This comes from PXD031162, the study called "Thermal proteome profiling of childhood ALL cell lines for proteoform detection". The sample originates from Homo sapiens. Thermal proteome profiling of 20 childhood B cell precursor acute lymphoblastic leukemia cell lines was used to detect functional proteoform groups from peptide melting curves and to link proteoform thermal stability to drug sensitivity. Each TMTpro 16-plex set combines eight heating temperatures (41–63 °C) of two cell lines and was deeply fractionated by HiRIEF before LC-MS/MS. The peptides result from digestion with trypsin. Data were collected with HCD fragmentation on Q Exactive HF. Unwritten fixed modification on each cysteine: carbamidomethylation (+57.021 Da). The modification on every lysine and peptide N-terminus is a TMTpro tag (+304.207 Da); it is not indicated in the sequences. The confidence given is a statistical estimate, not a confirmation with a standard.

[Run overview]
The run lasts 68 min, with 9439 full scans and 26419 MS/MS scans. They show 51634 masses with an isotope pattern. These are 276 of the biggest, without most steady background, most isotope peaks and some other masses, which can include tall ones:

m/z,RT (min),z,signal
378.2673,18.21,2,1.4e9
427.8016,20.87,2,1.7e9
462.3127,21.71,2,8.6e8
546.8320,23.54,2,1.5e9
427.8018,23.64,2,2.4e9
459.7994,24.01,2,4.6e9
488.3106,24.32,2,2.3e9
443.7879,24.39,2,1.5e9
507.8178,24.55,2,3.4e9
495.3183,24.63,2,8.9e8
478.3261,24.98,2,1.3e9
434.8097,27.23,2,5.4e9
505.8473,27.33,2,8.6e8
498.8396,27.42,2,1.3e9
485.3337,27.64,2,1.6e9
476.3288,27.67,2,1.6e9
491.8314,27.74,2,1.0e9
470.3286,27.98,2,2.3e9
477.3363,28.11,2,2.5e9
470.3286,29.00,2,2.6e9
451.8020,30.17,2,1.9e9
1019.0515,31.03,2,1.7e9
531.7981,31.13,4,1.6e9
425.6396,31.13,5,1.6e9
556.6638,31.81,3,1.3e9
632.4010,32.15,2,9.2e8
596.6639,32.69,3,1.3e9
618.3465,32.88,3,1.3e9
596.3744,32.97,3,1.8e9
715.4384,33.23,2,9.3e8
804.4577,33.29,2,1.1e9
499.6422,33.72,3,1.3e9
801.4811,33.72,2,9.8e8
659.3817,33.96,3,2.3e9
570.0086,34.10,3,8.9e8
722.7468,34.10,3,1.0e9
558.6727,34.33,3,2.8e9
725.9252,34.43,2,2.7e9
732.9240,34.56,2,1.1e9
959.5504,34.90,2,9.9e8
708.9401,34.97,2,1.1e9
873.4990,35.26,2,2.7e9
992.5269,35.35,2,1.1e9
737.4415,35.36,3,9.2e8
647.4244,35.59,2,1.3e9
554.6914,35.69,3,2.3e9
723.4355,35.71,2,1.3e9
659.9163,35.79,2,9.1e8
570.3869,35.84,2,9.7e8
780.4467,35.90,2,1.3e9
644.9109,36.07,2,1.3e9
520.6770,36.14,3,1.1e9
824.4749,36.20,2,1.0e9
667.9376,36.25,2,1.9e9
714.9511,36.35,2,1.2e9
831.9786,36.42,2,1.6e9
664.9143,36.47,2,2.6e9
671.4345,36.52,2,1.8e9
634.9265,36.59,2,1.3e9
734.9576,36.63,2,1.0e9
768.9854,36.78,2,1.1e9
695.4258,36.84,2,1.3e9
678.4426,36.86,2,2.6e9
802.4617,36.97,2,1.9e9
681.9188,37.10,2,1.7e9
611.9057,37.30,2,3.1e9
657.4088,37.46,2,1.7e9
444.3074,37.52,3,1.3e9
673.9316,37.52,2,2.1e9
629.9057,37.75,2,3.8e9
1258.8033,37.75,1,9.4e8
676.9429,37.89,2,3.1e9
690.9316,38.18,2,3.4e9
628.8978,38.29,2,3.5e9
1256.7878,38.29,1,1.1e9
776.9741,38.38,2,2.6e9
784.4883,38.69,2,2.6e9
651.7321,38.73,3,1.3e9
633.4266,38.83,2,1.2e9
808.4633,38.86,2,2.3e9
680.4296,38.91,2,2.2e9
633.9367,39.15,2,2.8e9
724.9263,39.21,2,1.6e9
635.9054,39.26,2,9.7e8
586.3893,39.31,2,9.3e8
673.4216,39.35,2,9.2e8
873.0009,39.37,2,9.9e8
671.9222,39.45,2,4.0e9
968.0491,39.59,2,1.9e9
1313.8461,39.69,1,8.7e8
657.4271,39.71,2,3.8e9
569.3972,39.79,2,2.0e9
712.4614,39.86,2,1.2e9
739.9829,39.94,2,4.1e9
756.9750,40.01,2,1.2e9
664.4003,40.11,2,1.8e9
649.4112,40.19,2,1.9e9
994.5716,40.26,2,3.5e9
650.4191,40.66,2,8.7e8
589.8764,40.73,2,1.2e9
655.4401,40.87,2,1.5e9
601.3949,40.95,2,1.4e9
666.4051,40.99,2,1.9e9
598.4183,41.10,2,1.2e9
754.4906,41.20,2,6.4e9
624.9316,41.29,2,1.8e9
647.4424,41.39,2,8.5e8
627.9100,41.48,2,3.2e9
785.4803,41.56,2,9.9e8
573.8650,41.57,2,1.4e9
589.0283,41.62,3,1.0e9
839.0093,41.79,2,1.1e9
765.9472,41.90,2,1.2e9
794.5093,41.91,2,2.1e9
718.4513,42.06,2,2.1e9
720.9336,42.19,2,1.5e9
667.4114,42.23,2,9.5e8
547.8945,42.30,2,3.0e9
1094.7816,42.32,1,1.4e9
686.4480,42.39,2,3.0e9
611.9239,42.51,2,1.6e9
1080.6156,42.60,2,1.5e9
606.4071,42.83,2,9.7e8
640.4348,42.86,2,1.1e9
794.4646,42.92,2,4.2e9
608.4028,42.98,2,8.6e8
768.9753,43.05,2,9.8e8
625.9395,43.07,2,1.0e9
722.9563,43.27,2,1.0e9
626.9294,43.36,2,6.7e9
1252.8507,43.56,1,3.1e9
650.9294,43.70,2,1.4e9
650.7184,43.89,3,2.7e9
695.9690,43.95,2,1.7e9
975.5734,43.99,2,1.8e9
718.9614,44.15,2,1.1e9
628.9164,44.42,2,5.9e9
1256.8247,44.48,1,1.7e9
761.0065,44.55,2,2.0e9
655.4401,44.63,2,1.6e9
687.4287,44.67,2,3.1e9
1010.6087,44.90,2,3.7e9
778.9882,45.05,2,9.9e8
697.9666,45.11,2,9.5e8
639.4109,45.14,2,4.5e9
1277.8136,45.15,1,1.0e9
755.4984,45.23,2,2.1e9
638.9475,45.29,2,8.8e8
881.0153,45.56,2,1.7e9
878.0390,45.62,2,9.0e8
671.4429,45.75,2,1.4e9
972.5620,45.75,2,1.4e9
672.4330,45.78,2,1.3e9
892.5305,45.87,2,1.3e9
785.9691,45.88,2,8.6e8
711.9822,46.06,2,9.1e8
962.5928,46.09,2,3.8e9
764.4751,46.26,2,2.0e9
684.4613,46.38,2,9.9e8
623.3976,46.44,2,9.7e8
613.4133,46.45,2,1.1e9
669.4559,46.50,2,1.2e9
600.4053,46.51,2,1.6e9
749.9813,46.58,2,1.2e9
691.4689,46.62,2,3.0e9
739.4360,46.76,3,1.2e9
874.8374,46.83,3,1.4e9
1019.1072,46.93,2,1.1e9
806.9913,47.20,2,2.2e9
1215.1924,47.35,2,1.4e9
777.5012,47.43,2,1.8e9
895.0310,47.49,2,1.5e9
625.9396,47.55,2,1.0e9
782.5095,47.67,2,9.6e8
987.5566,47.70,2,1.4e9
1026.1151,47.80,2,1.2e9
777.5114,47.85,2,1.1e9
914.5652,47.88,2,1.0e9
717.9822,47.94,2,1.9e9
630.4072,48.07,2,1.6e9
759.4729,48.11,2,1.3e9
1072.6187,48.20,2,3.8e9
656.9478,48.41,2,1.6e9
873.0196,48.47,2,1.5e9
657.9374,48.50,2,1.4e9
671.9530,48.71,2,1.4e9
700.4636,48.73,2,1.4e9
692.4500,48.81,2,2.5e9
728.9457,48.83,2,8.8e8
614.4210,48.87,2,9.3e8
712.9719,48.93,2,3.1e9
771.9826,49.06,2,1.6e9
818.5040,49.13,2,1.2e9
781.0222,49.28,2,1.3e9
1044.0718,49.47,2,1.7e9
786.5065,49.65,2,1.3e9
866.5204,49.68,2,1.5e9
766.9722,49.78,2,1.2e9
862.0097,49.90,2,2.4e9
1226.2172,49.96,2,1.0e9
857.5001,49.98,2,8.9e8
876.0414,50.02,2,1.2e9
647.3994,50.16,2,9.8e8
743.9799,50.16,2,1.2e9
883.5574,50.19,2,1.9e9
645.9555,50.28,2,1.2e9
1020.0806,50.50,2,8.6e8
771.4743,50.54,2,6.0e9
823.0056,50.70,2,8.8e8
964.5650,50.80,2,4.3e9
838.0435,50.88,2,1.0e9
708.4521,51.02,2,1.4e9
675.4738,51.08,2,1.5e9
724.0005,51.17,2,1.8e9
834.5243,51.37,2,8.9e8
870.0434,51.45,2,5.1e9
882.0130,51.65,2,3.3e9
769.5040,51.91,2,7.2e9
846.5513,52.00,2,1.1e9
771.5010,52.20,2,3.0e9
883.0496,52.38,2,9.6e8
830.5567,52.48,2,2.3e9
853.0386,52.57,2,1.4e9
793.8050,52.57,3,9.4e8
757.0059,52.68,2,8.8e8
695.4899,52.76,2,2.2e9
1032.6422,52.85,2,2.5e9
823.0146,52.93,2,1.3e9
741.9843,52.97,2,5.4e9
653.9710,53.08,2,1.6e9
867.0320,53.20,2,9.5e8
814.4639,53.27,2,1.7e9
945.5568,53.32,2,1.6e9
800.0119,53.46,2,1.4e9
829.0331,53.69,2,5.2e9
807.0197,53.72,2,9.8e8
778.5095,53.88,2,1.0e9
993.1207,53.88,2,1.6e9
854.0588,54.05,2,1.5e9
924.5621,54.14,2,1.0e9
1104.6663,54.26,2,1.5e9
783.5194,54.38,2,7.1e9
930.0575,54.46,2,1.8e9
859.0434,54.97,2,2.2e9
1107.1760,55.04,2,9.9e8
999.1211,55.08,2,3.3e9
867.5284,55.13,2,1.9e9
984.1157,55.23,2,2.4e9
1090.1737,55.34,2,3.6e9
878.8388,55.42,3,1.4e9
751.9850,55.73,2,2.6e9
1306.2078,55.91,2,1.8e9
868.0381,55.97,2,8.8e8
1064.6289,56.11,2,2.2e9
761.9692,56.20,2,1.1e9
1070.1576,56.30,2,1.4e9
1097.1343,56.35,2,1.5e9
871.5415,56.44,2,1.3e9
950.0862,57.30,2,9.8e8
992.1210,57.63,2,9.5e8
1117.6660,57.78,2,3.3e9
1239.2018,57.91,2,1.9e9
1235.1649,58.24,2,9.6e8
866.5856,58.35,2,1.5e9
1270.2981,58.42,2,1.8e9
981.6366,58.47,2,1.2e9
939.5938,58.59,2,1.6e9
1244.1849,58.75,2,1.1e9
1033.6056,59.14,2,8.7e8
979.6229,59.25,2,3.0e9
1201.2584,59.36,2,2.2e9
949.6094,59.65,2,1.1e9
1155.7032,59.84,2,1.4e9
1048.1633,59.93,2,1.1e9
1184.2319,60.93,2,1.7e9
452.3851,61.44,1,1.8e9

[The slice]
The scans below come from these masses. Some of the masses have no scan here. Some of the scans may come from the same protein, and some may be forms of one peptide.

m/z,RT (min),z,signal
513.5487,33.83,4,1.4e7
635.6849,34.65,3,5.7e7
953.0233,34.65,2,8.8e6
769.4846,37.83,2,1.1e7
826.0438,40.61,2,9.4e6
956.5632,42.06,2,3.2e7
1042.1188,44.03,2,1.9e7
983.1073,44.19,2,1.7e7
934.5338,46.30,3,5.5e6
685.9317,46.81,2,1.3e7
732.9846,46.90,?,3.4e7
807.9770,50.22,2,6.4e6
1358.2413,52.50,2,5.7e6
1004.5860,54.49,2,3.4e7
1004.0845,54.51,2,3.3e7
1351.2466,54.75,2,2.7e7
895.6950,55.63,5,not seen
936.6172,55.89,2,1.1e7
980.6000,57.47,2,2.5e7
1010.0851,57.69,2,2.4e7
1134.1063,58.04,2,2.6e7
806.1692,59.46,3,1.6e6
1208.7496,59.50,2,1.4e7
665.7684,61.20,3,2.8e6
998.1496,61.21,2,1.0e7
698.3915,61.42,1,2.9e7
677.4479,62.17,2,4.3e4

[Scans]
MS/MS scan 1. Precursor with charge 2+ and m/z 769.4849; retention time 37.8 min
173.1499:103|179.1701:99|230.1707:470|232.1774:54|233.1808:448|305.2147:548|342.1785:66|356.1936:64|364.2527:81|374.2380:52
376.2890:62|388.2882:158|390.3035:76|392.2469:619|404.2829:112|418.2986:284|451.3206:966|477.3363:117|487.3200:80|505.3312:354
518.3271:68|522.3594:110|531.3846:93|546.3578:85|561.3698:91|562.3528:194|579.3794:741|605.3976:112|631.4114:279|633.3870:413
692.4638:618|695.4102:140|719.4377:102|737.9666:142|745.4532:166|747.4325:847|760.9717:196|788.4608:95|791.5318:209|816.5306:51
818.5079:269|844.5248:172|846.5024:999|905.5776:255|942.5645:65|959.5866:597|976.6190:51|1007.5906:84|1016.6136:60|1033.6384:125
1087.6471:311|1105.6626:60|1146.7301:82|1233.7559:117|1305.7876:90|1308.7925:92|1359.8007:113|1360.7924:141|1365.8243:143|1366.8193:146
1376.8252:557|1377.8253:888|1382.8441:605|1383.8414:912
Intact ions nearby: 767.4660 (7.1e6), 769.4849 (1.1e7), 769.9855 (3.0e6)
Fragment assignments: y1 +K (451.3206), y2 +Q (579.3794), y3 +I (692.4638), y4 +V (791.5318), y5 +N (905.5776), y6 +Q (1033.6384), b1 +S (392.2469), b2 +L (505.3312), b3 +Q (633.3870), b4 +N (747.4325), b5 +V (846.5024), b6 +I (959.5866), b7 +Q (1087.6471), y2-18 (561.3698), y2-17 (562.3528), y6-17 (1016.6136), b2-18 (487.3200), b6-17 (942.5645), a1 (364.2527), a2 (477.3363), a3 (605.3976), a4 (719.4377), a5 (818.5079), precursor-17^2+ (760.9717), int(QNV) (342.1785), int(LQN) (356.1936), whole tag (305.2147)
Sequence: SLQNVIQK, almost certain, 99%
Source protein: Armadillo repeat-containing protein 1 (ARMC1, Q9NVT9)

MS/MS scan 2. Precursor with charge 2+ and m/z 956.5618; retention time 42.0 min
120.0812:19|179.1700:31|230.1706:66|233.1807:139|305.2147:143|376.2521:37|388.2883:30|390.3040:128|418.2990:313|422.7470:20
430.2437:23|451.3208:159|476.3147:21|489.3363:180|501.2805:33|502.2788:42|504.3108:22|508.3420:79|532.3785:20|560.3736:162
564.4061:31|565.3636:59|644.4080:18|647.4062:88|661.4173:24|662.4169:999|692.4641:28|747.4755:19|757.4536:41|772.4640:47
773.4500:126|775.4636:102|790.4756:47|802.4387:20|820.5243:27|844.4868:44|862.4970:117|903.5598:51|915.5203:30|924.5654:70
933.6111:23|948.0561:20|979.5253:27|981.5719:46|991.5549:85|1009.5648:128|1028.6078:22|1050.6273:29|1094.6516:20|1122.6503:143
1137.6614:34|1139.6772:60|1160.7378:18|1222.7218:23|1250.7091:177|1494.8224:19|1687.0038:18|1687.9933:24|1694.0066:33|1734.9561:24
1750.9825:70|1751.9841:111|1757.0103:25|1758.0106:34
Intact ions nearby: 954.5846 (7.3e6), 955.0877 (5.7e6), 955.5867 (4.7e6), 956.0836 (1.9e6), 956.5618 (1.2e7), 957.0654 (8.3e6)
Fragment assignments: y1 +K (451.3208), y2 +I (564.4061), y3 +Q (692.4641), y4 +Q (820.5243), y5 +L (933.6111), y7 +NI (1160.7378), b1 +A (376.2521), b2 +Q (504.3108), b6 (979.5253), b5-64 (802.4387), b6-64 (915.5203), b7-64 (1028.6078), a2 (476.3147), precursor-64^2+ (924.5654), precursor-17^2+ (948.0561), whole tag (305.2147)
Sequence: AQM[Oxidation]TNILQQIK, highly likely, 90%
Source protein: RING finger protein 214 (RNF214, Q8ND24)

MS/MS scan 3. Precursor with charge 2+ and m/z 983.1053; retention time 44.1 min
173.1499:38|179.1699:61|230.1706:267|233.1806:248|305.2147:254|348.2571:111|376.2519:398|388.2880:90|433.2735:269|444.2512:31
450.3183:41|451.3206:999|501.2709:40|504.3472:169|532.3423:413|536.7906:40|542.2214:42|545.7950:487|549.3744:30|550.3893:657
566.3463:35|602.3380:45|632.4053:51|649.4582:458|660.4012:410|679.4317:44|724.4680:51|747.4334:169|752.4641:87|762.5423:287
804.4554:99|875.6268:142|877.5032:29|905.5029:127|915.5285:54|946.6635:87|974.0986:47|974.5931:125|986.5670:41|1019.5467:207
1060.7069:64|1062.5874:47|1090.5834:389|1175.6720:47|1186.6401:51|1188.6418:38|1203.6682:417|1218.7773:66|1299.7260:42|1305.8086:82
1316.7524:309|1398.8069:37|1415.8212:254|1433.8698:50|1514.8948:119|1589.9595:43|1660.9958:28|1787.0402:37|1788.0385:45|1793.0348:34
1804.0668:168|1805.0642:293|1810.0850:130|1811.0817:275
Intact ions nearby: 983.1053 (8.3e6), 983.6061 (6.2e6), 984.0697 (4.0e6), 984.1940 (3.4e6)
Fragment assignments: y1 +K (451.3206), y2 +V (550.3893), y3 +V (649.4582), y4 +L (762.5423), y5 +L (875.6268), y6 +A (946.6635), y7 +N (1060.7069), y9 +GT (1218.7773), y10 +S (1305.8086), y11 +Q (1433.8698), y13 +GV (1589.9595), b1 +A (376.2519), b2 +G (433.2735), b3 +V (532.3423), b4 +Q (660.4012), b5 +S (747.4334), b6 +G (804.4554), b7 +T (905.5029), b8 +N (1019.5467), b9 +A (1090.5834), b10 +L (1203.6682), b11 +L (1316.7524), b12 +V (1415.8212), b13 +V (1514.8948), b10-17 (1186.6401), b11-17 (1299.7260), a1 (348.2571), a3 (504.3472), a4 (632.4053), a7 (877.5032), a9 (1062.5874), a10 (1175.6720), precursor-18^2+ (974.0986), precursor-17^2+ (974.5931), whole tag (305.2147)
Sequence: AGVQSGTNALLVVK, almost certain, 99%
Source protein: RNA polymerase II-associated factor 1 homolog (PAF1, Q8N7H5)

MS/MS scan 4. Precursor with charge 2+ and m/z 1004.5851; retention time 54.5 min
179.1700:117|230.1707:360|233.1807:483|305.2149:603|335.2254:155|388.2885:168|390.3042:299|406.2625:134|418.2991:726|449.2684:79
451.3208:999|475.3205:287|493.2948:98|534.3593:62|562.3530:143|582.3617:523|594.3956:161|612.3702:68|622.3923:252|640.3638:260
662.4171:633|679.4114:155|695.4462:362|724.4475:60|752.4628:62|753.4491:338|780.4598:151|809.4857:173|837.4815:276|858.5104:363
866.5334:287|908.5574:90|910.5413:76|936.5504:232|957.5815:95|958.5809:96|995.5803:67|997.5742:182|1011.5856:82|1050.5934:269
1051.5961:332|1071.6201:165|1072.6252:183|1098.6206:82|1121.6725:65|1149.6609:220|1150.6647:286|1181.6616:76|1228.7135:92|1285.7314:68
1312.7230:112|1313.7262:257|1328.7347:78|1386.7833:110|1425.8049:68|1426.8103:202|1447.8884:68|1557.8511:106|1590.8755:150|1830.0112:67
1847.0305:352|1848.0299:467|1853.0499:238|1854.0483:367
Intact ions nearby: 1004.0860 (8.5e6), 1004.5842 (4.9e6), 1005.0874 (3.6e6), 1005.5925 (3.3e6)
Fragment assignments: y1 +K (451.3208), y2 +M (582.3617), y3 +L (695.4462), y4 +Y (858.5104), y5 +V (957.5815), y6 +N (1071.6201), b1 +L (418.2991), b2 +G (475.3205), b3 +F (622.3923), b4 +G (679.4114), b5 +T (780.4598), b6 +G (837.4815), b7 +V (936.5504), b8 +N (1050.5934), b9 +V (1149.6609), b10 +Y (1312.7230), b11 +L (1425.8049), a1 (390.3042), a3 (594.3956), a5 (752.4628), a6 (809.4857), a7 (908.5574), a9 (1121.6725), precursor-17^2+ (995.5803), whole tag (305.2149), y5 M+1 (958.5809), b8 M+1 (1051.5961), y6 M+1 (1072.6252), b9 M+1 (1150.6647), b10 M+1 (1313.7262), b11 M+1 (1426.8103)
Sequence: LGFGTGVNVYLMK picked at isotope +1, almost certain, 99%
Source protein: Lymphokine-activated killer T-cell-originated protein kinase (PBK, Q96KB5)

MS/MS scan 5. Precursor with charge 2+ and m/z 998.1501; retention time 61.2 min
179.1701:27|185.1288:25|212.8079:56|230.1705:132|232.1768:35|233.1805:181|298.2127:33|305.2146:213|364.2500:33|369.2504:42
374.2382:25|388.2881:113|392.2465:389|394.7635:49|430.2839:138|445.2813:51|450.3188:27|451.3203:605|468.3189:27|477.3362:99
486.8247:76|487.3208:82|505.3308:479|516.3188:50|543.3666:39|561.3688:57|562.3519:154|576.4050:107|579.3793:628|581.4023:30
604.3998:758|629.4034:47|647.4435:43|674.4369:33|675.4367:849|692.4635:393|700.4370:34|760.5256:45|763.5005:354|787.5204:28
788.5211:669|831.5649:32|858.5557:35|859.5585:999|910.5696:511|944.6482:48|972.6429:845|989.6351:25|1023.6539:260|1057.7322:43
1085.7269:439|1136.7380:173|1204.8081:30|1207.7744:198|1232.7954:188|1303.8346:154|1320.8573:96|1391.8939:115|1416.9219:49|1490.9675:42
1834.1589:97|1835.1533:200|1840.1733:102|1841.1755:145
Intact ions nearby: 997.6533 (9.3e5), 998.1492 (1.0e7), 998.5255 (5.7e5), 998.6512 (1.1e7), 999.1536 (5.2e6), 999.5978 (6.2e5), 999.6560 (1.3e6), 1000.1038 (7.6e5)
Fragment assignments: y1 +K (451.3203), y2 +Q (579.3793), y3 +I (692.4635), y4 +A (763.5005), y5 +F (910.5696), y6 +I (1023.6539), y7 +L (1136.7380), y8 +A (1207.7744), y9 +L (1320.8573), y10 +A (1391.8939), y11 +V (1490.9675), b1 +S (392.2465), b2 +L (505.3308), b3 +V (604.3998), b4 +A (675.4367), b5 +L (788.5211), b6 +A (859.5585), b7 +L (972.6429), b8 +I (1085.7269), b9 +F (1232.7954), b10 +A (1303.8346), b11 +I (1416.9219), y2-18 (561.3688), y2-17 (562.3519), b2-18 (487.3208), a1 (364.2500), a2 (477.3362), a3 (576.4050), a4 (647.4435), a5 (760.5256), a6 (831.5649), a7 (944.6482), a8 (1057.7322), a9 (1204.8081), precursor-17^2+ (989.6351), int(AL) (185.1288), int(LAL) (298.2127), int(ALAL) (369.2504), int(ALIF) (445.2813), whole tag (305.2146)
Sequence: SLVALALIFAIQK, almost certain, 99%
Source protein: Structural maintenance of chromosomes protein 3 (SMC3, Q9UQE7)

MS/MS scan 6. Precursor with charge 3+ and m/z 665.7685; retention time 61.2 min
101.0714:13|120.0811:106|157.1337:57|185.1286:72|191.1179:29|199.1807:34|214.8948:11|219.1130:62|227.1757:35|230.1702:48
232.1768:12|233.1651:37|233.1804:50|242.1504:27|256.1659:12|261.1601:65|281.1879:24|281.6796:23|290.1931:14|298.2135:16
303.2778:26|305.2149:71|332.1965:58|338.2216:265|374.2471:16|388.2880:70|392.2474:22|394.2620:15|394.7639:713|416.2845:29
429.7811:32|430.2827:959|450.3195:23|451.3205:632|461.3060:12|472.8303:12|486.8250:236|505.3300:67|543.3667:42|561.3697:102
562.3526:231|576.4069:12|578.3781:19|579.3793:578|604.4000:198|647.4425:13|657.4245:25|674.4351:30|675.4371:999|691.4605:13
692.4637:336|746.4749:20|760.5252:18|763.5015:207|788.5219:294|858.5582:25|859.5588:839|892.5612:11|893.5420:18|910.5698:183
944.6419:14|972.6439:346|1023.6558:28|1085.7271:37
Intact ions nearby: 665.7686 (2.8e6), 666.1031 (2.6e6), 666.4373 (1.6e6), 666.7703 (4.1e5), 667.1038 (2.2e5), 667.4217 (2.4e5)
Same neutral mass as scan 5, at another charge and at about the same time. The peaks in common include that scan's b7, b8, y1, y2, y3, y4, y5 and y6.
Fragment assignments: y1 +K (451.3205), y2 +Q (579.3793), y2^2+ (290.1931), y3 +I (692.4637), y4 +A (763.5015), y5 +F (910.5698), y6 +I (1023.6558), b1 +S (392.2474), b2 +L (505.3300), b3 +V (604.4000), b4 +A (675.4371), b5 +L (788.5219), b6 +A (859.5588), b7 +L (972.6439), b8 +I (1085.7271), y2-18 (561.3697), y2-17 (562.3526), y2-17^2+ (281.6796), y3-17^2+ (338.2216), y4-17 (746.4749), y5-17 (893.5420), b4-18 (657.4245), a3 (576.4069), a4 (647.4425), a5 (760.5252), a7 (944.6419), int(AL-28) (157.1337), int(AL) (185.1286), int(FA-28) (191.1179), int(LI-28) (199.1807), int(FA) (219.1130), int(LI) (227.1757), int(IF-28) (233.1651), int(IQ) (242.1504), int(ALA) (256.1659), int(IF) (261.1601), int(LAL) (298.2135), int(IFA) (332.1965), int(LIF) (374.2471), immonium Q (101.0714), immonium F (120.0811), whole tag (305.2149)
Sequence: SLVALALIFAIQK, almost certain, 99%
Source protein: Structural maintenance of chromosomes protein 3 (SMC3, Q9UQE7)

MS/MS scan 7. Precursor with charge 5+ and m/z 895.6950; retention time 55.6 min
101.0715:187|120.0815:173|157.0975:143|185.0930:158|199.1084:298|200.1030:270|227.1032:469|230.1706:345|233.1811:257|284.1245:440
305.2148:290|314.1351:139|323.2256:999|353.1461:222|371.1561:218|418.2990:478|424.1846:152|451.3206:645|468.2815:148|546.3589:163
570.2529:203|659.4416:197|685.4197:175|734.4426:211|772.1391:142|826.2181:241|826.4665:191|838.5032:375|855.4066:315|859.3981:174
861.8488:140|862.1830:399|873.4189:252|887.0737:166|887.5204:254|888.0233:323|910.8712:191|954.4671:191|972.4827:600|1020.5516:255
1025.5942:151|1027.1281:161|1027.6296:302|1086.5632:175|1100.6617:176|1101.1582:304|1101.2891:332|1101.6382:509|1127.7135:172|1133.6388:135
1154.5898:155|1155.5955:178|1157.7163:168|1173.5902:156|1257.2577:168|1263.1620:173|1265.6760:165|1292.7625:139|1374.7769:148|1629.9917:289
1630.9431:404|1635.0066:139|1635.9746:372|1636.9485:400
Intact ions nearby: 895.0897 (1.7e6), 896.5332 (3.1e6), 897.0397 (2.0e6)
Fragment assignments: none
Sequence: no confident match

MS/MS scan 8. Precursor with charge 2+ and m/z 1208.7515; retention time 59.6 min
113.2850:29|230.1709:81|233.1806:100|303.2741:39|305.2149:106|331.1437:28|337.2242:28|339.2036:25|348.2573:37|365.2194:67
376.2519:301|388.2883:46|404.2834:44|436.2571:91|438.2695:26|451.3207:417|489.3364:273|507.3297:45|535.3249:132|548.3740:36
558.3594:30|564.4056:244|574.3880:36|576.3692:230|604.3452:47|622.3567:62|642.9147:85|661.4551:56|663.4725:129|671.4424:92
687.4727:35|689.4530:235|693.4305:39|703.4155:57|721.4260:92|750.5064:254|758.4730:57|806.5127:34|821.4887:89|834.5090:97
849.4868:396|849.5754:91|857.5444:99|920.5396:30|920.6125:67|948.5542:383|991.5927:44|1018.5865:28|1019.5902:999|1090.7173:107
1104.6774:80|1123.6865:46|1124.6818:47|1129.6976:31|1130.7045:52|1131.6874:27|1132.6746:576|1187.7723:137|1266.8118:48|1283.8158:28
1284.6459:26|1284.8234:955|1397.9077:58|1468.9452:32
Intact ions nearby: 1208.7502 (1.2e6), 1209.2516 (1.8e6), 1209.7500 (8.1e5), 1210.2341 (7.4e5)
Fragment assignments: y1 +K (451.3207), y2 +L (564.4056), y3 +V (663.4725), y4 +S (750.5064), y5 +V (849.5754), y6 +A (920.6125), y8 +GL (1090.7173), y9 +P (1187.7723), y10 +P (1284.8234), y10^2+ (642.9147), y11 +L (1397.9077), y12 +A (1468.9452), b1 +A (376.2519), b2 +L (489.3364), b3 +S (576.3692), b4 +L (689.4530), b5 +C (849.4868), b6 +V (948.5542), b7 +A (1019.5902), b8 +L (1132.6746), y10-18 (1266.8118), b3-18 (558.3594), b4-18 (671.4424), a1 (348.2573), a3 (548.3740), a4 (661.4551), a5 (821.4887), a7 (991.5927), a8 (1104.6774), int(CVA) (331.1437), int(PGLA) (339.2036), int(LPPG) (365.2194), int(PPGLA) (436.2571), int(PGLAV) (438.2695), int(PPGLAV) (535.3249), whole tag (305.2149)
Sequence: ALSLCVALPPGLAVSVLK, almost certain, 99%
Source protein: MMS19 nucleotide excision repair protein homolog (MMS19, Q96T76)

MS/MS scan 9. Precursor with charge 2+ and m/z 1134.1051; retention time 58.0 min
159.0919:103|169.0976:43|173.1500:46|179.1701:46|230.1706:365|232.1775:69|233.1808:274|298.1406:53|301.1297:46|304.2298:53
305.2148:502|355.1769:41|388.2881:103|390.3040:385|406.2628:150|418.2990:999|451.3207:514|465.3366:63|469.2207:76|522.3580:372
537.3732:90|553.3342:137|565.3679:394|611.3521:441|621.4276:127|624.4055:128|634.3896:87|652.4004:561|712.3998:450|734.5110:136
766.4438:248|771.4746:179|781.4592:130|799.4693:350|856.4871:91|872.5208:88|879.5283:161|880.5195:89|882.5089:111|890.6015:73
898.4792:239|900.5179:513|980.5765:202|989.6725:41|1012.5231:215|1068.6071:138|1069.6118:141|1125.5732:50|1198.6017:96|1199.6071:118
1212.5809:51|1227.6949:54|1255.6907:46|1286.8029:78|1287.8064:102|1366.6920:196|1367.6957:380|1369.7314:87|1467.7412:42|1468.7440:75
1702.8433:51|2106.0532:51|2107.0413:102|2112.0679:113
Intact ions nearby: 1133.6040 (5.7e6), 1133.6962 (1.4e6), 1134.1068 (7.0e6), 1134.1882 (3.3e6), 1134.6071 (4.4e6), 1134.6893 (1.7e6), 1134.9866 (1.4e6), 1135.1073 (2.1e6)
Fragment assignments: y1 +K (451.3207), y2 +C (611.3521), y3 +T (712.3998), y4 +W (898.4792), y5 +N (1012.5231), y6 +W (1198.6017), y8 +PA (1366.6920), y9 +T (1467.7412), b1 +L (418.2990), b2 +F (565.3679), b3 +S (652.4004), b4 +F (799.4693), b5 +T (900.5179), b7 +PA (1068.6071), b3-18 (634.3896), b4-18 (781.4592), b5-18 (882.5089), a1 (390.3040), a2 (537.3732), a3 (624.4055), a4 (771.4746), a5 (872.5208), int(PA) (169.0976), int(WN) (301.1297), int(PAW) (355.1769), int(PAWN) (469.2207), immonium W (159.0919), whole tag (305.2148), b7 M+1 (1069.6118), y6 M+1 (1199.6071), y8 M+1 (1367.6957), y9 M+1 (1468.7440)
Sequence: LFSFTPAWNWTCK picked at isotope +1, almost certain, 99%
Source protein: Apoptosis-associated speck-like protein containing a CARD (PYCARD, Q9ULZ3)

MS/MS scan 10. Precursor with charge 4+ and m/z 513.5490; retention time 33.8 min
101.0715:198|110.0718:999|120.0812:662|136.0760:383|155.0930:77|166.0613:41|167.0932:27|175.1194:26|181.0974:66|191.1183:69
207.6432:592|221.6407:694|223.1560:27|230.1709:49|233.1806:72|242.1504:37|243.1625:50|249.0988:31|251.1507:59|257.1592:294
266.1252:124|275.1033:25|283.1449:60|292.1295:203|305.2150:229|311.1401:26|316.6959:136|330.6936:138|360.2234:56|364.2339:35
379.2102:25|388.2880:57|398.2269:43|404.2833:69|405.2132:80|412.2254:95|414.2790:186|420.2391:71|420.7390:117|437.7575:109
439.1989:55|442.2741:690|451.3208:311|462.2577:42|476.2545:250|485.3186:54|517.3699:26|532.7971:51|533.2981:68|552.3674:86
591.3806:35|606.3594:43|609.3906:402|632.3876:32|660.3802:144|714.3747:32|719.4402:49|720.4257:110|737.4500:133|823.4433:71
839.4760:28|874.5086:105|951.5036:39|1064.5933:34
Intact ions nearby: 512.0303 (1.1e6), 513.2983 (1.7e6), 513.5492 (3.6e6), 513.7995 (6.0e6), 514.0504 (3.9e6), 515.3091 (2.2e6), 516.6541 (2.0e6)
Fragment assignments: y1 +K (451.3208), y2 +T (552.3674), y3 +G (609.3906), y4 +Q (737.4500), y5 +H (874.5086), y5^2+ (437.7575), b1 +H (442.2741), b1^2+ (221.6407), b2^2+ +A (257.1592), b3 +F (660.3802), b3^2+ (330.6936), b4 +Y (823.4433), b4^2+ (412.2254), b5 +Q (951.5036), b5^2+ (476.2545), b6 +L (1064.5933), b6^2+ (532.7971), y3-18 (591.3806), y4-18 (719.4402), y4-17 (720.4257), y4-18^2+ (360.2234), y8-17^2+ (606.3594), a1 (414.2790), a2 (485.3186), a3 (632.3876), int(IH-28) (223.1560), int(QL) (242.1504), int(IH) (251.1507), int(HQ) (266.1252), int(FY-28) (283.1449), int(YQ) (292.1295), int(FY) (311.1401), int(LIH) (364.2339), int(IHQ) (379.2102), int(YQL) (405.2132), int(FYQ) (439.1989), immonium Q (101.0715), immonium H (110.0718), immonium F (120.0812), immonium Y (136.0760), whole tag (305.2150)
Sequence: HAFYQLIHQGTK, almost certain, 99%
Source protein: Glucose-6-phosphate isomerase (GPI, P06744)

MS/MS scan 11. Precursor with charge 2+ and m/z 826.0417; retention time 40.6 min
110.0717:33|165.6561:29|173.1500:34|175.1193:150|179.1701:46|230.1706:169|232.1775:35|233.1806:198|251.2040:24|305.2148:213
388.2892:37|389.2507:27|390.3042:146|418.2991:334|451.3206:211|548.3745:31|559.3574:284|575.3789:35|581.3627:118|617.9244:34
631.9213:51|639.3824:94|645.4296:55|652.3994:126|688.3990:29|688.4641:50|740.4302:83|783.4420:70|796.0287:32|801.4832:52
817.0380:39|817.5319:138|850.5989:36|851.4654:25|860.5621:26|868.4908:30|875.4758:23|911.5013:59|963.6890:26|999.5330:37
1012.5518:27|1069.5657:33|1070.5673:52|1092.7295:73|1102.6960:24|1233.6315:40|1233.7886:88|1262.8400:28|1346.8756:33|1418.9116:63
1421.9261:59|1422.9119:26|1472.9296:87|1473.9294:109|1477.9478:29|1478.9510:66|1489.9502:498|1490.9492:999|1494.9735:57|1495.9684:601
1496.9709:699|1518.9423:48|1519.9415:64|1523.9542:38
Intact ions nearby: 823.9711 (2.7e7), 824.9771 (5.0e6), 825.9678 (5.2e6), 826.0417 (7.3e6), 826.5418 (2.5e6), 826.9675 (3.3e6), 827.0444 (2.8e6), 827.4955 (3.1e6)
Fragment assignments: y1 +R (175.1193), y3 +IT (389.2507), y5 +GI (559.3574), y6 +E (688.3990), y7 +L (801.4832), y8 +K (1233.7886), b1 +I (418.2991), b2 +K (850.5989), b3 +L (963.6890), b4 +E (1092.7295), b5^2+ +G (575.3789), b6 +I (1262.8400), b6^2+ (631.9213), b7^2+ +I (688.4641), a1 (390.3042), precursor-18^2+ (817.0380), precursor-17^2+ (817.5319), whole tag (305.2148)
Sequence: IKLEGIITR, almost certain, 99%
Source protein: Structural maintenance of chromosomes protein 3 (SMC3, Q9UQE7)
Further peaks fit a co-eluting peptide: LYAMQTGMK (2+, m/z 825.97): y1 (451.3206), b2 (581.3627), y3 (639.3824), b3 (652.3994), y4 (740.4302), b4 (783.4420), y5 (868.4908), b5 (911.5013), y6 (999.5330), b6 (1012.5518), b7 (1069.5657), y7 (1070.5673), y8 (1233.6315)

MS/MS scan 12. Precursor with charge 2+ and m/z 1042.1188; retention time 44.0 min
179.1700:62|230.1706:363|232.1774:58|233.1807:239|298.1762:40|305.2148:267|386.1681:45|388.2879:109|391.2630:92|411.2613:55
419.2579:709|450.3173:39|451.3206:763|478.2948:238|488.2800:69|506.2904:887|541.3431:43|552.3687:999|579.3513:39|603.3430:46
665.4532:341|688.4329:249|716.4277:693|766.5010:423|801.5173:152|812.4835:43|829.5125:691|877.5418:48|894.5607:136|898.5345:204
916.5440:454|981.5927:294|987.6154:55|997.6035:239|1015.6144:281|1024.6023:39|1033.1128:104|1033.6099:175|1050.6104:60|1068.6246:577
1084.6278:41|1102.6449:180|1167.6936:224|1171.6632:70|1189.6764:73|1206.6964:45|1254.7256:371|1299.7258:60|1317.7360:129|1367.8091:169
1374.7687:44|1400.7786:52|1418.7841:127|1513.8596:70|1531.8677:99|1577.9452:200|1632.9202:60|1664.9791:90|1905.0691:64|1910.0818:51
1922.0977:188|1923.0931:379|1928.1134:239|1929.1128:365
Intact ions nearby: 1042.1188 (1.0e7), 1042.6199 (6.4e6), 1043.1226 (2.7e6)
Fragment assignments: y1 +K (451.3206), y2 +T (552.3687), y3 +I (665.4532), y4 +T (766.5010), y5 +Q (894.5607), y6 +S (981.5927), y7 +S (1068.6246), y8 +V (1167.6936), y9 +S (1254.7256), y10 +L (1367.8091), y12 +PL (1577.9452), y13 +S (1664.9791), b1 +N (419.2579), b2 +S (506.2904), b3 +P (603.3430), b4 +L (716.4277), b5 +L (829.5125), b6 +S (916.5440), b7 +V (1015.6144), b8 +S (1102.6449), b9 +S (1189.6764), b10 +Q (1317.7360), b11 +T (1418.7841), b12 +I (1531.8677), b13 +T (1632.9202), y7-18 (1050.6104), b2-18 (488.2800), b5-17 (812.4835), b6-18 (898.5345), b7-18 (997.6035), b8-18 (1084.6278), b9-18 (1171.6632), b10-18 (1299.7258), b11-18 (1400.7786), b12-18 (1513.8596), a1 (391.2630), a2 (478.2948), a4 (688.4329), a5 (801.5173), a7 (987.6154), precursor-18^2+ (1033.1128), precursor-17^2+ (1033.6099), int(SPL) (298.1762), int(SPLL) (411.2613), whole tag (305.2148)
Sequence: NSPLLSVSSQTITK, almost certain, 99%
Source protein: RING finger protein 214 (RNF214, Q8ND24)

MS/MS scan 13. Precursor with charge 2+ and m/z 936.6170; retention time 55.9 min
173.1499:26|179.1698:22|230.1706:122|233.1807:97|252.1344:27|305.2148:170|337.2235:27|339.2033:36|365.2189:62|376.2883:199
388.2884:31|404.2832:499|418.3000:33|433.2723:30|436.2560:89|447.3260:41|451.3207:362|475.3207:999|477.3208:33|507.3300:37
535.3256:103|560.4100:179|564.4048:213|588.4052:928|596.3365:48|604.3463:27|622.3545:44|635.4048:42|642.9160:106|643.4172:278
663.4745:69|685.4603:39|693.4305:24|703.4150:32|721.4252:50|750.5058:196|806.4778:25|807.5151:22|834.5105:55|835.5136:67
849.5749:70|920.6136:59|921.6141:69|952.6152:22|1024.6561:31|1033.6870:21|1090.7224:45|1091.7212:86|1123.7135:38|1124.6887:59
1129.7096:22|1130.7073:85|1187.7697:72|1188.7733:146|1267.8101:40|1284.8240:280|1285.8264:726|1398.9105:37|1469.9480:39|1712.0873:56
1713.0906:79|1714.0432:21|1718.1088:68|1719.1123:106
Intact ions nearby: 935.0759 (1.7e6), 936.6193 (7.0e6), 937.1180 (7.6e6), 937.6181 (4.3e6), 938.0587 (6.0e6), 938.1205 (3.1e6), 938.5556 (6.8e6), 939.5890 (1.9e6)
Compared with scan 8, this peptide measures about 544.27 Da lighter. Shared peaks include scan 8's y3, y4, y5, y6, y8, y9, y10 and y10^2+. Shifted by that mass: scan 8's b6 to 404.2832 (b1 here), b7 to 475.3207 (b2 here), b8 to 588.4052 (b3 here).
Fragment assignments: y1 +K (451.3207), y2 +L (564.4048), y3 +V (663.4745), y4 +S (750.5058), y5 +V (849.5749), y6 +A (920.6136), y7 +L (1033.6870), y8 +G (1090.7224), y9 +P (1187.7697), y10 +P (1284.8240), y10^2+ (642.9160), b1 +V (404.2832), b2 +A (475.3207), b3 +L (588.4052), b4 +P (685.4603), b7 +PGL (952.6152), a1 (376.2883), a2 (447.3260), a3 (560.4100), int(PPG) (252.1344), int(PGLA) (339.2033), int(LPPG) (365.2189), int(PPGLA) (436.2560), int(PPGLAV) (535.3256), whole tag (305.2148)
Sequence: VALPPGLAVSVLK, almost certain, 99%
Source protein: MMS19 nucleotide excision repair protein homolog (MMS19, Q96T76)

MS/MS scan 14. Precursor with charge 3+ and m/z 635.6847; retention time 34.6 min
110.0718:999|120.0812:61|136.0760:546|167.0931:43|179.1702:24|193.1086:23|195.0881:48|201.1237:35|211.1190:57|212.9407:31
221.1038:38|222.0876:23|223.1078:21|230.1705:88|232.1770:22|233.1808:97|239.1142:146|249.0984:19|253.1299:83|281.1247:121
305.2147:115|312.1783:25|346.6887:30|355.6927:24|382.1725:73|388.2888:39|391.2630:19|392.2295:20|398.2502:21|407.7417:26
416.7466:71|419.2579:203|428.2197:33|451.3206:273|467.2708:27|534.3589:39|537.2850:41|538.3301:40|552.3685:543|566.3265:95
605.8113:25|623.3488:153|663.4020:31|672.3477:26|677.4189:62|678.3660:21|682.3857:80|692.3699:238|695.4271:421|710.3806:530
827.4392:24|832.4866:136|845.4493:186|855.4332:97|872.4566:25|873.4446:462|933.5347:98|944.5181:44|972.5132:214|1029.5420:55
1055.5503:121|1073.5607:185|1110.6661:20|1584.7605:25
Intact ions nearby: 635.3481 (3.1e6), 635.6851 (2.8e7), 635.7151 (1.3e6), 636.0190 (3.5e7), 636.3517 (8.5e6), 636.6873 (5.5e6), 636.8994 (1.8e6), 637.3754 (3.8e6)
Fragment assignments: y1 +K (451.3206), y2 +T (552.3685), y3 +E[Methyl] (695.4271), y4 +H (832.4866), y4^2+ (416.7466), y5 +T (933.5347), y5^2+ (467.2708), b1 +N (419.2579), b2 +F (566.3265), b3 +G (623.3488), b4 +S (710.3806), b5 +Y (873.4446), b6 +V (972.5132), b7 +T (1073.5607), b8^2+ +H (605.8113), y2-18 (534.3589), y3-18 (677.4189), y4-18^2+ (407.7417), b4-18 (692.3699), b5-18 (855.4332), b7-18 (1055.5503), a1 (391.2630), a2 (538.3301), a4 (682.3857), a5 (845.4493), a6 (944.5181), int(VT) (201.1237), int(TH-28) (211.1190), int(TH-18) (221.1038), int(TH) (239.1142), int(HE[Methyl]-28) (253.1299), int(HE[Methyl]) (281.1247), int(THE[Methyl]) (382.1725), immonium H (110.0718), immonium F (120.0812), immonium Y (136.0760), whole tag (305.2147)
Sequence: NFGSYVTHE[Methyl]TK, highly likely, 90%
Source protein: Dynein light chain 1, cytoplasmic (DYNLL1, P63167) (or a close relative)

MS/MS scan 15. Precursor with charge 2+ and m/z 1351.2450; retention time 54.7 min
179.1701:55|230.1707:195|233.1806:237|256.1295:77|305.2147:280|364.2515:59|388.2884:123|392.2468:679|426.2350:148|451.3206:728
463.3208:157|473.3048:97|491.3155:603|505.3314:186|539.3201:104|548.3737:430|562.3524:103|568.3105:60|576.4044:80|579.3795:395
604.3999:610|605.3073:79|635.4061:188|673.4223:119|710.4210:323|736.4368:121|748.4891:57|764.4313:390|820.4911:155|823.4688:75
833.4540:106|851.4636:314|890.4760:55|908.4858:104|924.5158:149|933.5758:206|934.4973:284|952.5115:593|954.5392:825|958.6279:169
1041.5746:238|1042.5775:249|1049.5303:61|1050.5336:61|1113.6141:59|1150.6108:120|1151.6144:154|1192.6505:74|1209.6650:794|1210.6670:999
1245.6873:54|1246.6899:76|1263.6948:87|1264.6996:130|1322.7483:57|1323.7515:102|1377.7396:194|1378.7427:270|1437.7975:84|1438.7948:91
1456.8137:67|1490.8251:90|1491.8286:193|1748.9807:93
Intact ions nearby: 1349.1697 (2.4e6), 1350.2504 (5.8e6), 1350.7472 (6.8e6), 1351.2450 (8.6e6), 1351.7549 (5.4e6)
Fragment assignments: y1 +K (451.3206), y2 +Q (579.3795), y3 +M (710.4210), y5 +PF (954.5392), y6 +S (1041.5746), y8 +PA (1209.6650), y9 +I (1322.7483), b1 +S (392.2468), b2 +V (491.3155), b3 +L (604.3999), b4 +C (764.4313), b5 +S (851.4636), b6 +T (952.5115), b8 +PT (1150.6108), b9 +I (1263.6948), b10 +N (1377.7396), b11 +I (1490.8251), y2-17 (562.3524), b2-18 (473.3048), b5-18 (833.4540), b6-18 (934.4973), b9-18 (1245.6873), a1 (364.2515), a2 (463.3208), a3 (576.4044), a4 (736.4368), a5 (823.4688), a6 (924.5158), int(PAS) (256.1295), int(PTIN) (426.2350), int(PTINI) (539.3201), whole tag (305.2147), y6 M+1 (1042.5775), b8 M+1 (1151.6144), y8 M+1 (1210.6670), b9-18 M+1 (1246.6899), b9 M+1 (1264.6996), y9 M+1 (1323.7515), b10 M+1 (1378.7427), b11 M+1 (1491.8286)
Sequence: SVLCSTPTINIPASPFMQK picked at isotope +2, highly likely, 95%
Source protein: Lymphokine-activated killer T-cell-originated protein kinase (PBK, Q96KB5)

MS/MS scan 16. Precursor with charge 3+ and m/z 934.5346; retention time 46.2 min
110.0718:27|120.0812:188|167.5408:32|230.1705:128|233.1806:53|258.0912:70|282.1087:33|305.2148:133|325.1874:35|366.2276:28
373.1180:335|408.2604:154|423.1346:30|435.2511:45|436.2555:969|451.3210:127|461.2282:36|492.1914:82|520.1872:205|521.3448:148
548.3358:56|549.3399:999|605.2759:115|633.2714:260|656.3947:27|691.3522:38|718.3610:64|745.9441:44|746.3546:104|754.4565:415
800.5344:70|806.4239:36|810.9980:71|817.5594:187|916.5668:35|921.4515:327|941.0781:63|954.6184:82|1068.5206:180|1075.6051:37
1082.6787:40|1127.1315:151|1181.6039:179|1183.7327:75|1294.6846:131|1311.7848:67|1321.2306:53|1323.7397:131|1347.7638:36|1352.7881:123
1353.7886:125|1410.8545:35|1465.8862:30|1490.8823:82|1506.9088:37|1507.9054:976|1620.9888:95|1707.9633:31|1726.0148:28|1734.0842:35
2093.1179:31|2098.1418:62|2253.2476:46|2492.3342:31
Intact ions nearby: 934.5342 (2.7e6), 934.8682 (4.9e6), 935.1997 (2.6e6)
Fragment assignments: y1 +K (451.3210), y4 +PIR (817.5594), y5 +H (954.6184), y6 +Q (1082.6787), y7 +T (1183.7327), y8 +Q (1311.7848), y8^2+ (656.3947), y9 +V (1410.8545), y10 +P (1507.9054), y10^2+ (754.4565), y11 +I (1620.9888), y11^2+ (810.9980), y12 +L (1734.0842), y13^2+ +F (941.0781), y16 +PCD (2253.2476), y16^2+ (1127.1315), b1 +M (436.2555), b2 +I (549.3399), b4 +PC (806.4239), b5 +D (921.4515), b6 +F (1068.5206), b7 +L (1181.6039), b8 +I (1294.6846), y4-17 (800.5344), y10-17 (1490.8823), y10-17^2+ (745.9441), a1 (408.2604), a2 (521.3448), int(PC) (258.0912), int(PVQ) (325.1874), int(PCD) (373.1180), int(CDF) (423.1346), int(PCDF) (520.1872), int(PCDFL) (633.2714), int(PVQTQH) (691.3522), int(PCDFLI) (746.3546), immonium H (110.0718), immonium F (120.0812), whole tag (305.2148)
Sequence: MIPCDFLIPVQTQHPIRK, almost certain, 99%
Source protein: Glucose-6-phosphate isomerase (GPI, P06744)

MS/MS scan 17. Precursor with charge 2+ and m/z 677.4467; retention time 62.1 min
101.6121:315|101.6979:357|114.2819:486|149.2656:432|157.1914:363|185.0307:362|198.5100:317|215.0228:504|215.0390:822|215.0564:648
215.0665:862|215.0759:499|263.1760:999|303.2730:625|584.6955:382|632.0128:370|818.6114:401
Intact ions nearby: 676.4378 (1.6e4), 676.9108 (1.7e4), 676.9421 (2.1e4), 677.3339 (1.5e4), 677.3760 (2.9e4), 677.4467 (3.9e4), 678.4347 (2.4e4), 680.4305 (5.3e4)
Fragment assignments: none
Sequence: no peptide assigned

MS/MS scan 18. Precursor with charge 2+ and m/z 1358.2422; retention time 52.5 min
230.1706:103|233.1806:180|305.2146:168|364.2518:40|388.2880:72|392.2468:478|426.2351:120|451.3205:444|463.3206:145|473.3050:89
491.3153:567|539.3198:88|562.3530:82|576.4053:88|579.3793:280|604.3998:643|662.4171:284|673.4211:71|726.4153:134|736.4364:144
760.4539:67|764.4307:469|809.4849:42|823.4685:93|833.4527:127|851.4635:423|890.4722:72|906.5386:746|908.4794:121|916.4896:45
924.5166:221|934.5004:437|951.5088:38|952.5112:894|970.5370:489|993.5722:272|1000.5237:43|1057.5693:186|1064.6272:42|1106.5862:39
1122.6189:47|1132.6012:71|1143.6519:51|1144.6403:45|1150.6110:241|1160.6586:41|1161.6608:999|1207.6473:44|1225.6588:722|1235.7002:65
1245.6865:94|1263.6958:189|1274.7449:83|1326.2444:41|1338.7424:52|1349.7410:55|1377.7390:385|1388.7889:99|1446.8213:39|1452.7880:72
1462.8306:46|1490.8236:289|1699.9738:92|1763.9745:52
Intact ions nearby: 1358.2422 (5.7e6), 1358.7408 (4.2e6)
Fragment assignments: y1 +K (451.3205), y2 +Q (579.3793), y3 +M[Oxidation] (726.4153), y5 +PF (970.5370), y6 +S (1057.5693), y8 +PA (1225.6588), y9 +I (1338.7424), y10 +N (1452.7880), y13 +PTI (1763.9745), b1 +S (392.2468), b2 +V (491.3153), b3 +L (604.3998), b4 +C (764.4307), b5 +S (851.4635), b6 +T (952.5112), b8 +PT (1150.6110), b9 +I (1263.6958), b10 +N (1377.7390), b11 +I (1490.8236), y2-17 (562.3530), y3-64 (662.4171), y4-64 (809.4849), y5-64 (906.5386), y6-64 (993.5722), y8-64 (1161.6608), y8-18 (1207.6473), y9-64 (1274.7449), y10-64 (1388.7889), y13-64 (1699.9738), b2-18 (473.3050), b5-18 (833.4527), b6-18 (934.5004), b8-18 (1132.6012), b9-18 (1245.6865), a1 (364.2518), a2 (463.3206), a3 (576.4053), a4 (736.4364), a5 (823.4685), a6 (924.5166), a8 (1122.6189), a9 (1235.7002), a10 (1349.7410), a11 (1462.8306), precursor-64^2+ (1326.2444), int(PTIN) (426.2351), int(PTINI) (539.3198), whole tag (305.2146)
Sequence: SVLCSTPTINIPASPFM[Oxidation]QK, almost certain, 99%
Source protein: Lymphokine-activated killer T-cell-originated protein kinase (PBK, Q96KB5)

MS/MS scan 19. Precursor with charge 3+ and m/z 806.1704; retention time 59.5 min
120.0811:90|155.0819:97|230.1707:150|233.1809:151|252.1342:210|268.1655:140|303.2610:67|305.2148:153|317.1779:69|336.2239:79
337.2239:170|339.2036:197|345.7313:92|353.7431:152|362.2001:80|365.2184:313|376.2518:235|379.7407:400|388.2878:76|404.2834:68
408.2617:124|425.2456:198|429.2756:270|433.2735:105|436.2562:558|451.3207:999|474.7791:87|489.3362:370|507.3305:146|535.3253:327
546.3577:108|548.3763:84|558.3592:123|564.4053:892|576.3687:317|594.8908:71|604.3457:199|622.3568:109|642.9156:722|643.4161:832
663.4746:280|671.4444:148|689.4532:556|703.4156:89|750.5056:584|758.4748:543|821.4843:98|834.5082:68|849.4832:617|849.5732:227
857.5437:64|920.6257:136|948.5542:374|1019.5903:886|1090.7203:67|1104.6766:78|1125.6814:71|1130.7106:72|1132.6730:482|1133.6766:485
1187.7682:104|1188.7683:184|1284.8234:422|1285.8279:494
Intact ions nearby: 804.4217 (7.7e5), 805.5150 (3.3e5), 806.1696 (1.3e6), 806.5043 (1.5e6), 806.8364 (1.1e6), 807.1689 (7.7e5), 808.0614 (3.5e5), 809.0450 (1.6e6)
The same neutral mass as scan 8, in a different charge state and at about the same time. Shared peaks include scan 8's y2, y3, y4, y5, y8, y9, y10 and y10^2+.
Fragment assignments: y1 +K (451.3207), y2 +L (564.4053), y3 +V (663.4746), y4 +S (750.5056), y5 +V (849.5732), y8 +GLA (1090.7203), y9 +P (1187.7682), y10 +P (1284.8234), y10^2+ (642.9156), b1 +A (376.2518), b2 +L (489.3362), b3 +S (576.3687), b4 +L (689.4532), b5 +C (849.4832), b6 +V (948.5542), b7 +A (1019.5903), b8 +L (1132.6730), b3-18 (558.3592), b4-18 (671.4444), a3 (548.3763), a5 (821.4843), a8 (1104.6766), int(PG) (155.0819), int(PPG) (252.1342), int(PGL) (268.1655), int(PGLA) (339.2036), int(LPPG) (365.2184), int(PPGLA) (436.2562), int(PPGLAV) (535.3253), whole tag (305.2148), y10^2+ M+1 (643.4161), b8 M+1 (1133.6766), y10 M+1 (1285.8279)
Sequence: ALSLCVALPPGLAVSVLK, almost certain, 99%
Source protein: MMS19 nucleotide excision repair protein homolog (MMS19, Q96T76)

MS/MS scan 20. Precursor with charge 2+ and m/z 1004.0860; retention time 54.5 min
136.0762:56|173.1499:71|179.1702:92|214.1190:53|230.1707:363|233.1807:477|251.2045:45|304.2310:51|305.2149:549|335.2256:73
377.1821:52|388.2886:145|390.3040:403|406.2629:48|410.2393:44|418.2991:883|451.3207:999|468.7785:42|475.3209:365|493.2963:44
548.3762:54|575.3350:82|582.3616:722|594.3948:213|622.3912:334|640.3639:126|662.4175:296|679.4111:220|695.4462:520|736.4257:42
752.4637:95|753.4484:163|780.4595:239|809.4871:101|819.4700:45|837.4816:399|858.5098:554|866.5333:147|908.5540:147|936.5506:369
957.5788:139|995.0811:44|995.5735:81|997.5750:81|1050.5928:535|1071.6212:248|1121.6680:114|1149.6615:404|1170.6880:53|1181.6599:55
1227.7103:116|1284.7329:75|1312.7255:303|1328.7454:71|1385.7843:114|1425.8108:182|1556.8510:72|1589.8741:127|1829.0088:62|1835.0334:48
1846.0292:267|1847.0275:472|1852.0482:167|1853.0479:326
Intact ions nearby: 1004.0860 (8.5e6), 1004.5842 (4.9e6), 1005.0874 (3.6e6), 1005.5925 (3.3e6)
Fragment assignments: y1 +K (451.3207), y2 +M (582.3616), y3 +L (695.4462), y4 +Y (858.5098), y5 +V (957.5788), y6 +N (1071.6212), y7 +V (1170.6880), y8 +G (1227.7103), y10 +GT (1385.7843), y12 +GF (1589.8741), b1 +L (418.2991), b2 +G (475.3209), b3 +F (622.3912), b4 +G (679.4111), b5 +T (780.4595), b6 +G (837.4816), b7 +V (936.5506), b8 +N (1050.5928), b9 +V (1149.6615), b10 +Y (1312.7255), b11 +L (1425.8108), b12 +M (1556.8510), b6-18 (819.4700), a1 (390.3040), a3 (594.3948), a5 (752.4637), a6 (809.4871), a7 (908.5540), a9 (1121.6680), a10 (1284.7329), precursor-18^2+ (995.0811), precursor-17^2+ (995.5735), int(VN) (214.1190), int(NVY) (377.1821), immonium Y (136.0762), whole tag (305.2149)
Sequence: LGFGTGVNVYLMK, almost certain, 99%
Source protein: Lymphokine-activated killer T-cell-originated protein kinase (PBK, Q96KB5)

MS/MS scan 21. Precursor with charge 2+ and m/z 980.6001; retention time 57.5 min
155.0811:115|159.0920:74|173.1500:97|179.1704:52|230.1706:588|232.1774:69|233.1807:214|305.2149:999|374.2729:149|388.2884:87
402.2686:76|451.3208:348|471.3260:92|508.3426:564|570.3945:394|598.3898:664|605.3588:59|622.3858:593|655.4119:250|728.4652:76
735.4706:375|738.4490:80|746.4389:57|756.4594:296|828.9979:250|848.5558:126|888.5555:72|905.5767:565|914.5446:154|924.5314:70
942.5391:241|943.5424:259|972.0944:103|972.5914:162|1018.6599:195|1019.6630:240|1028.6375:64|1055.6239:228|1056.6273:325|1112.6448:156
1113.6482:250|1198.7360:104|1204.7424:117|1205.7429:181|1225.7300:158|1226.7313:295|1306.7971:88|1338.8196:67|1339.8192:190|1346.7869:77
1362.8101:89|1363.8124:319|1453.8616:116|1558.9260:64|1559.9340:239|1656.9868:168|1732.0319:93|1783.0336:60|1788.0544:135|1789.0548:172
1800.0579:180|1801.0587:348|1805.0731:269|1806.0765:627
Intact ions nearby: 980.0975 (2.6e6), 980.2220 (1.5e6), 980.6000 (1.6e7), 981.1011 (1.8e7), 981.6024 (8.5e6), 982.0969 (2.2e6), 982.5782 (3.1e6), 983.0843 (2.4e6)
Fragment assignments: y1 +K (451.3208), y2 +G (508.3426), y3 +N (622.3858), y4 +L (735.4706), y5 +L (848.5558), y6 +G (905.5767), y7 +L (1018.6599), y8 +W (1204.7424), y10 +GT (1362.8101), y12 +PV (1558.9260), b1 +P (402.2686), b3 +PV (598.3898), b4 +G (655.4119), b5 +T (756.4594), b6 +W (942.5391), b7 +L (1055.6239), b8 +G (1112.6448), b9 +L (1225.7300), b10 +L (1338.8196), y3-17 (605.3588), y6-17 (888.5555), b5-18 (738.4490), b6-18 (924.5314), a1 (374.2729), a2 (471.3260), a3 (570.3945), a5 (728.4652), a6 (914.5446), precursor-17^2+ (972.0944), immonium W (159.0920), whole tag (305.2149), b6 M+1 (943.5424), precursor-17^2+ M+1 (972.5914), y7 M+1 (1019.6630)
Sequence: PPVGTWLGLLNGK, almost certain, 99%
Source protein: SAM and SH3 domain-containing protein 3 (SASH3, O75995)

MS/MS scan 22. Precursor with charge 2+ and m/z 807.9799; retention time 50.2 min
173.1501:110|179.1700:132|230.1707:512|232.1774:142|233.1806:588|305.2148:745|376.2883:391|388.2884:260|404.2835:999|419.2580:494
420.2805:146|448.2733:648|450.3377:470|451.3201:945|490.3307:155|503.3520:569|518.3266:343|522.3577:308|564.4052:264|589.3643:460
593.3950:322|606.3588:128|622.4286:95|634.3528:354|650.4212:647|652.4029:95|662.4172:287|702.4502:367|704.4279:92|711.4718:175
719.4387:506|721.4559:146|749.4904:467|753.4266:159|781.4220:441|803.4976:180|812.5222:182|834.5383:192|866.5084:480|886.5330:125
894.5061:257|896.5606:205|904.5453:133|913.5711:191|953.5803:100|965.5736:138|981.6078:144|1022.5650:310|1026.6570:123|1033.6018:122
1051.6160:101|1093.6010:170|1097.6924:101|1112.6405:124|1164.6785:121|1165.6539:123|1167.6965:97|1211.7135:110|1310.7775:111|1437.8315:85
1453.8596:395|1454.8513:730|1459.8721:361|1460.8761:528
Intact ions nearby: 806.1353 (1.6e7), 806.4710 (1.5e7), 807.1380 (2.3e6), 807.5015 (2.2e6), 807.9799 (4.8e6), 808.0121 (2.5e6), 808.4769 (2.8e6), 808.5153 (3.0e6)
Fragment assignments: y1 +K (451.3201), y2 +A (522.3577), y3 +A (593.3950), y4 +Q (721.4559), y5 +L (834.5383), y6 +F (981.6078), y7 +W (1167.6965), b1 +E[Methyl] (448.2733), b2 +W (634.3528), b3 +F (781.4220), b4 +L (894.5061), b5 +Q (1022.5650), b6 +A (1093.6010), y4-17 (704.4279), a1 (420.2805), a2 (606.3588), a3 (753.4266), a4 (866.5084), whole tag (305.2148)
Sequence: E[Methyl]WFLQAAK, highly likely, 90%
Source protein: Glucose-6-phosphate isomerase (GPI, P06744)

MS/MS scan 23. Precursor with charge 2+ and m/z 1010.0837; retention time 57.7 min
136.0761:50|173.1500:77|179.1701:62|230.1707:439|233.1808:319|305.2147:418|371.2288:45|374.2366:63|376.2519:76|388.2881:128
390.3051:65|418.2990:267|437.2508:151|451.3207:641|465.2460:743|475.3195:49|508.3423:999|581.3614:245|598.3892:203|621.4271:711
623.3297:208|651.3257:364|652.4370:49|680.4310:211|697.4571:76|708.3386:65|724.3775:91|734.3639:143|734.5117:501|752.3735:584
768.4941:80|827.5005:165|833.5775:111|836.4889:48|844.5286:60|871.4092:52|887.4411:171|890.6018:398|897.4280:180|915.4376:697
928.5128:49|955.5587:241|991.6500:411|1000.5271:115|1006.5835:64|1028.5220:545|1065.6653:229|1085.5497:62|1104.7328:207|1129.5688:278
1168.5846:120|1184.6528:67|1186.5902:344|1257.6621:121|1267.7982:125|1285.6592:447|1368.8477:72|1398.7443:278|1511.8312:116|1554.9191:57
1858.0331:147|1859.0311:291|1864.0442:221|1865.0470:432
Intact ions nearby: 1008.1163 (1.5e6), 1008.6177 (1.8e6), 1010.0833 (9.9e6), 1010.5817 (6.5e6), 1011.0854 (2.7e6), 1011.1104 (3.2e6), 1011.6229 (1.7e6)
Fragment assignments: y1 +K (451.3207), y2 +G (508.3423), y3 +L (621.4271), y4 +I (734.5117), y5 +V (833.5775), y6 +G (890.6018), y7 +T (991.6500), y8 +L (1104.7328), y9 +Y (1267.7982), y10 +T (1368.8477), y11 +W (1554.9191), b1 +C (465.2460), b2 +W (651.3257), b3 +T (752.3735), b4 +Y (915.4376), b5 +L (1028.5220), b6 +T (1129.5688), b7 +G (1186.5902), b8 +V (1285.6592), b9 +I (1398.7443), b10 +L (1511.8312), b3-18 (734.3639), b4-18 (897.4280), b7-18 (1168.5846), a1 (437.2508), a2 (623.3297), a3 (724.3775), a4 (887.4411), a5 (1000.5271), a8 (1257.6621), int(LTGV) (371.2288), immonium Y (136.0761), whole tag (305.2147)
Sequence: CWTYLTGVILGK, almost certain, 99%
Source protein: Histone deacetylase 8 (HDAC8, Q9BY41)

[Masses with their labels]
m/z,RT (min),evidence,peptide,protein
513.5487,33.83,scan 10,HAFYQLIHQGTK,GPI
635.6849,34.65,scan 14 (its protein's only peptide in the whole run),NFGSYVTHE[Methyl]TK,DYNLL1 (or a close relative) (rests on one peptide)
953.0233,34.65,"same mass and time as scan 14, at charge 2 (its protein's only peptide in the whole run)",NFGSYVTHE[Methyl]TK,DYNLL1 (or a close relative) (rests on one peptide)
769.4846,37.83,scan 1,SLQNVIQK,ARMC1
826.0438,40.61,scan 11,IKLEGIITR,SMC3
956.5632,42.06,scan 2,AQM[Oxidation]TNILQQIK,RNF214
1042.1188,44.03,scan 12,NSPLLSVSSQTITK,RNF214
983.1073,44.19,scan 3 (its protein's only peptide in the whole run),AGVQSGTNALLVVK,PAF1 (rests on one peptide)
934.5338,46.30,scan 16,MIPCDFLIPVQTQHPIRK,GPI
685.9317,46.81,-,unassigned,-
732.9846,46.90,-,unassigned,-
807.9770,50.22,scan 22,E[Methyl]WFLQAAK,GPI
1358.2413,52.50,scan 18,SVLCSTPTINIPASPFM[Oxidation]QK,PBK
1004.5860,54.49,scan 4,LGFGTGVNVYLMK picked at isotope +1,PBK
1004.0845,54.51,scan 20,LGFGTGVNVYLMK,PBK
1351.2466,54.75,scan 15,SVLCSTPTINIPASPFMQK picked at isotope +2,PBK
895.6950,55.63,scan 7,unassigned,-
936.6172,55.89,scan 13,VALPPGLAVSVLK,MMS19
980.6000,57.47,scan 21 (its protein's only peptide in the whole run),PPVGTWLGLLNGK,SASH3 (rests on one peptide)
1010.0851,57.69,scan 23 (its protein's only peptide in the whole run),CWTYLTGVILGK,HDAC8 (rests on one peptide)
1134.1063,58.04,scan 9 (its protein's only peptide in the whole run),LFSFTPAWNWTCK picked at isotope +1,PYCARD (rests on one peptide)
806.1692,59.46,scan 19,ALSLCVALPPGLAVSVLK,MMS19
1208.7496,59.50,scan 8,ALSLCVALPPGLAVSVLK,MMS19
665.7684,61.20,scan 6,SLVALALIFAIQK,SMC3
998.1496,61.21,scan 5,SLVALALIFAIQK,SMC3
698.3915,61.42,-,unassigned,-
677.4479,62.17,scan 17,unassigned,-

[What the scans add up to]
- Scans 2 and 12: 2 peptides of RING finger protein 214 (RNF214, Q8ND24). These scans cover residues 46-59 and 572-582 of its 703 residues.
- Scans 4, 15, 18 and 20: 2 peptides of Lymphokine-activated killer T-cell-originated protein kinase (PBK, Q96KB5). These scans cover residues 19-50 of its 322 residues.
- Scans 5, 6 and 11: 2 peptides of Structural maintenance of chromosomes protein 3 (SMC3, Q9UQE7). These scans cover residues 819-827 and 1121-1133 of its 1217 residues.
- Scans 8, 13 and 19: 2 peptides of MMS19 nucleotide excision repair protein homolog (MMS19, Q96T76). These scans cover residues 115-132 of its 1030 residues.
- Scans 10, 16 and 22: 3 peptides of Glucose-6-phosphate isomerase (GPI, P06744). These scans cover residues 227-234 and 389-418 of its 558 residues.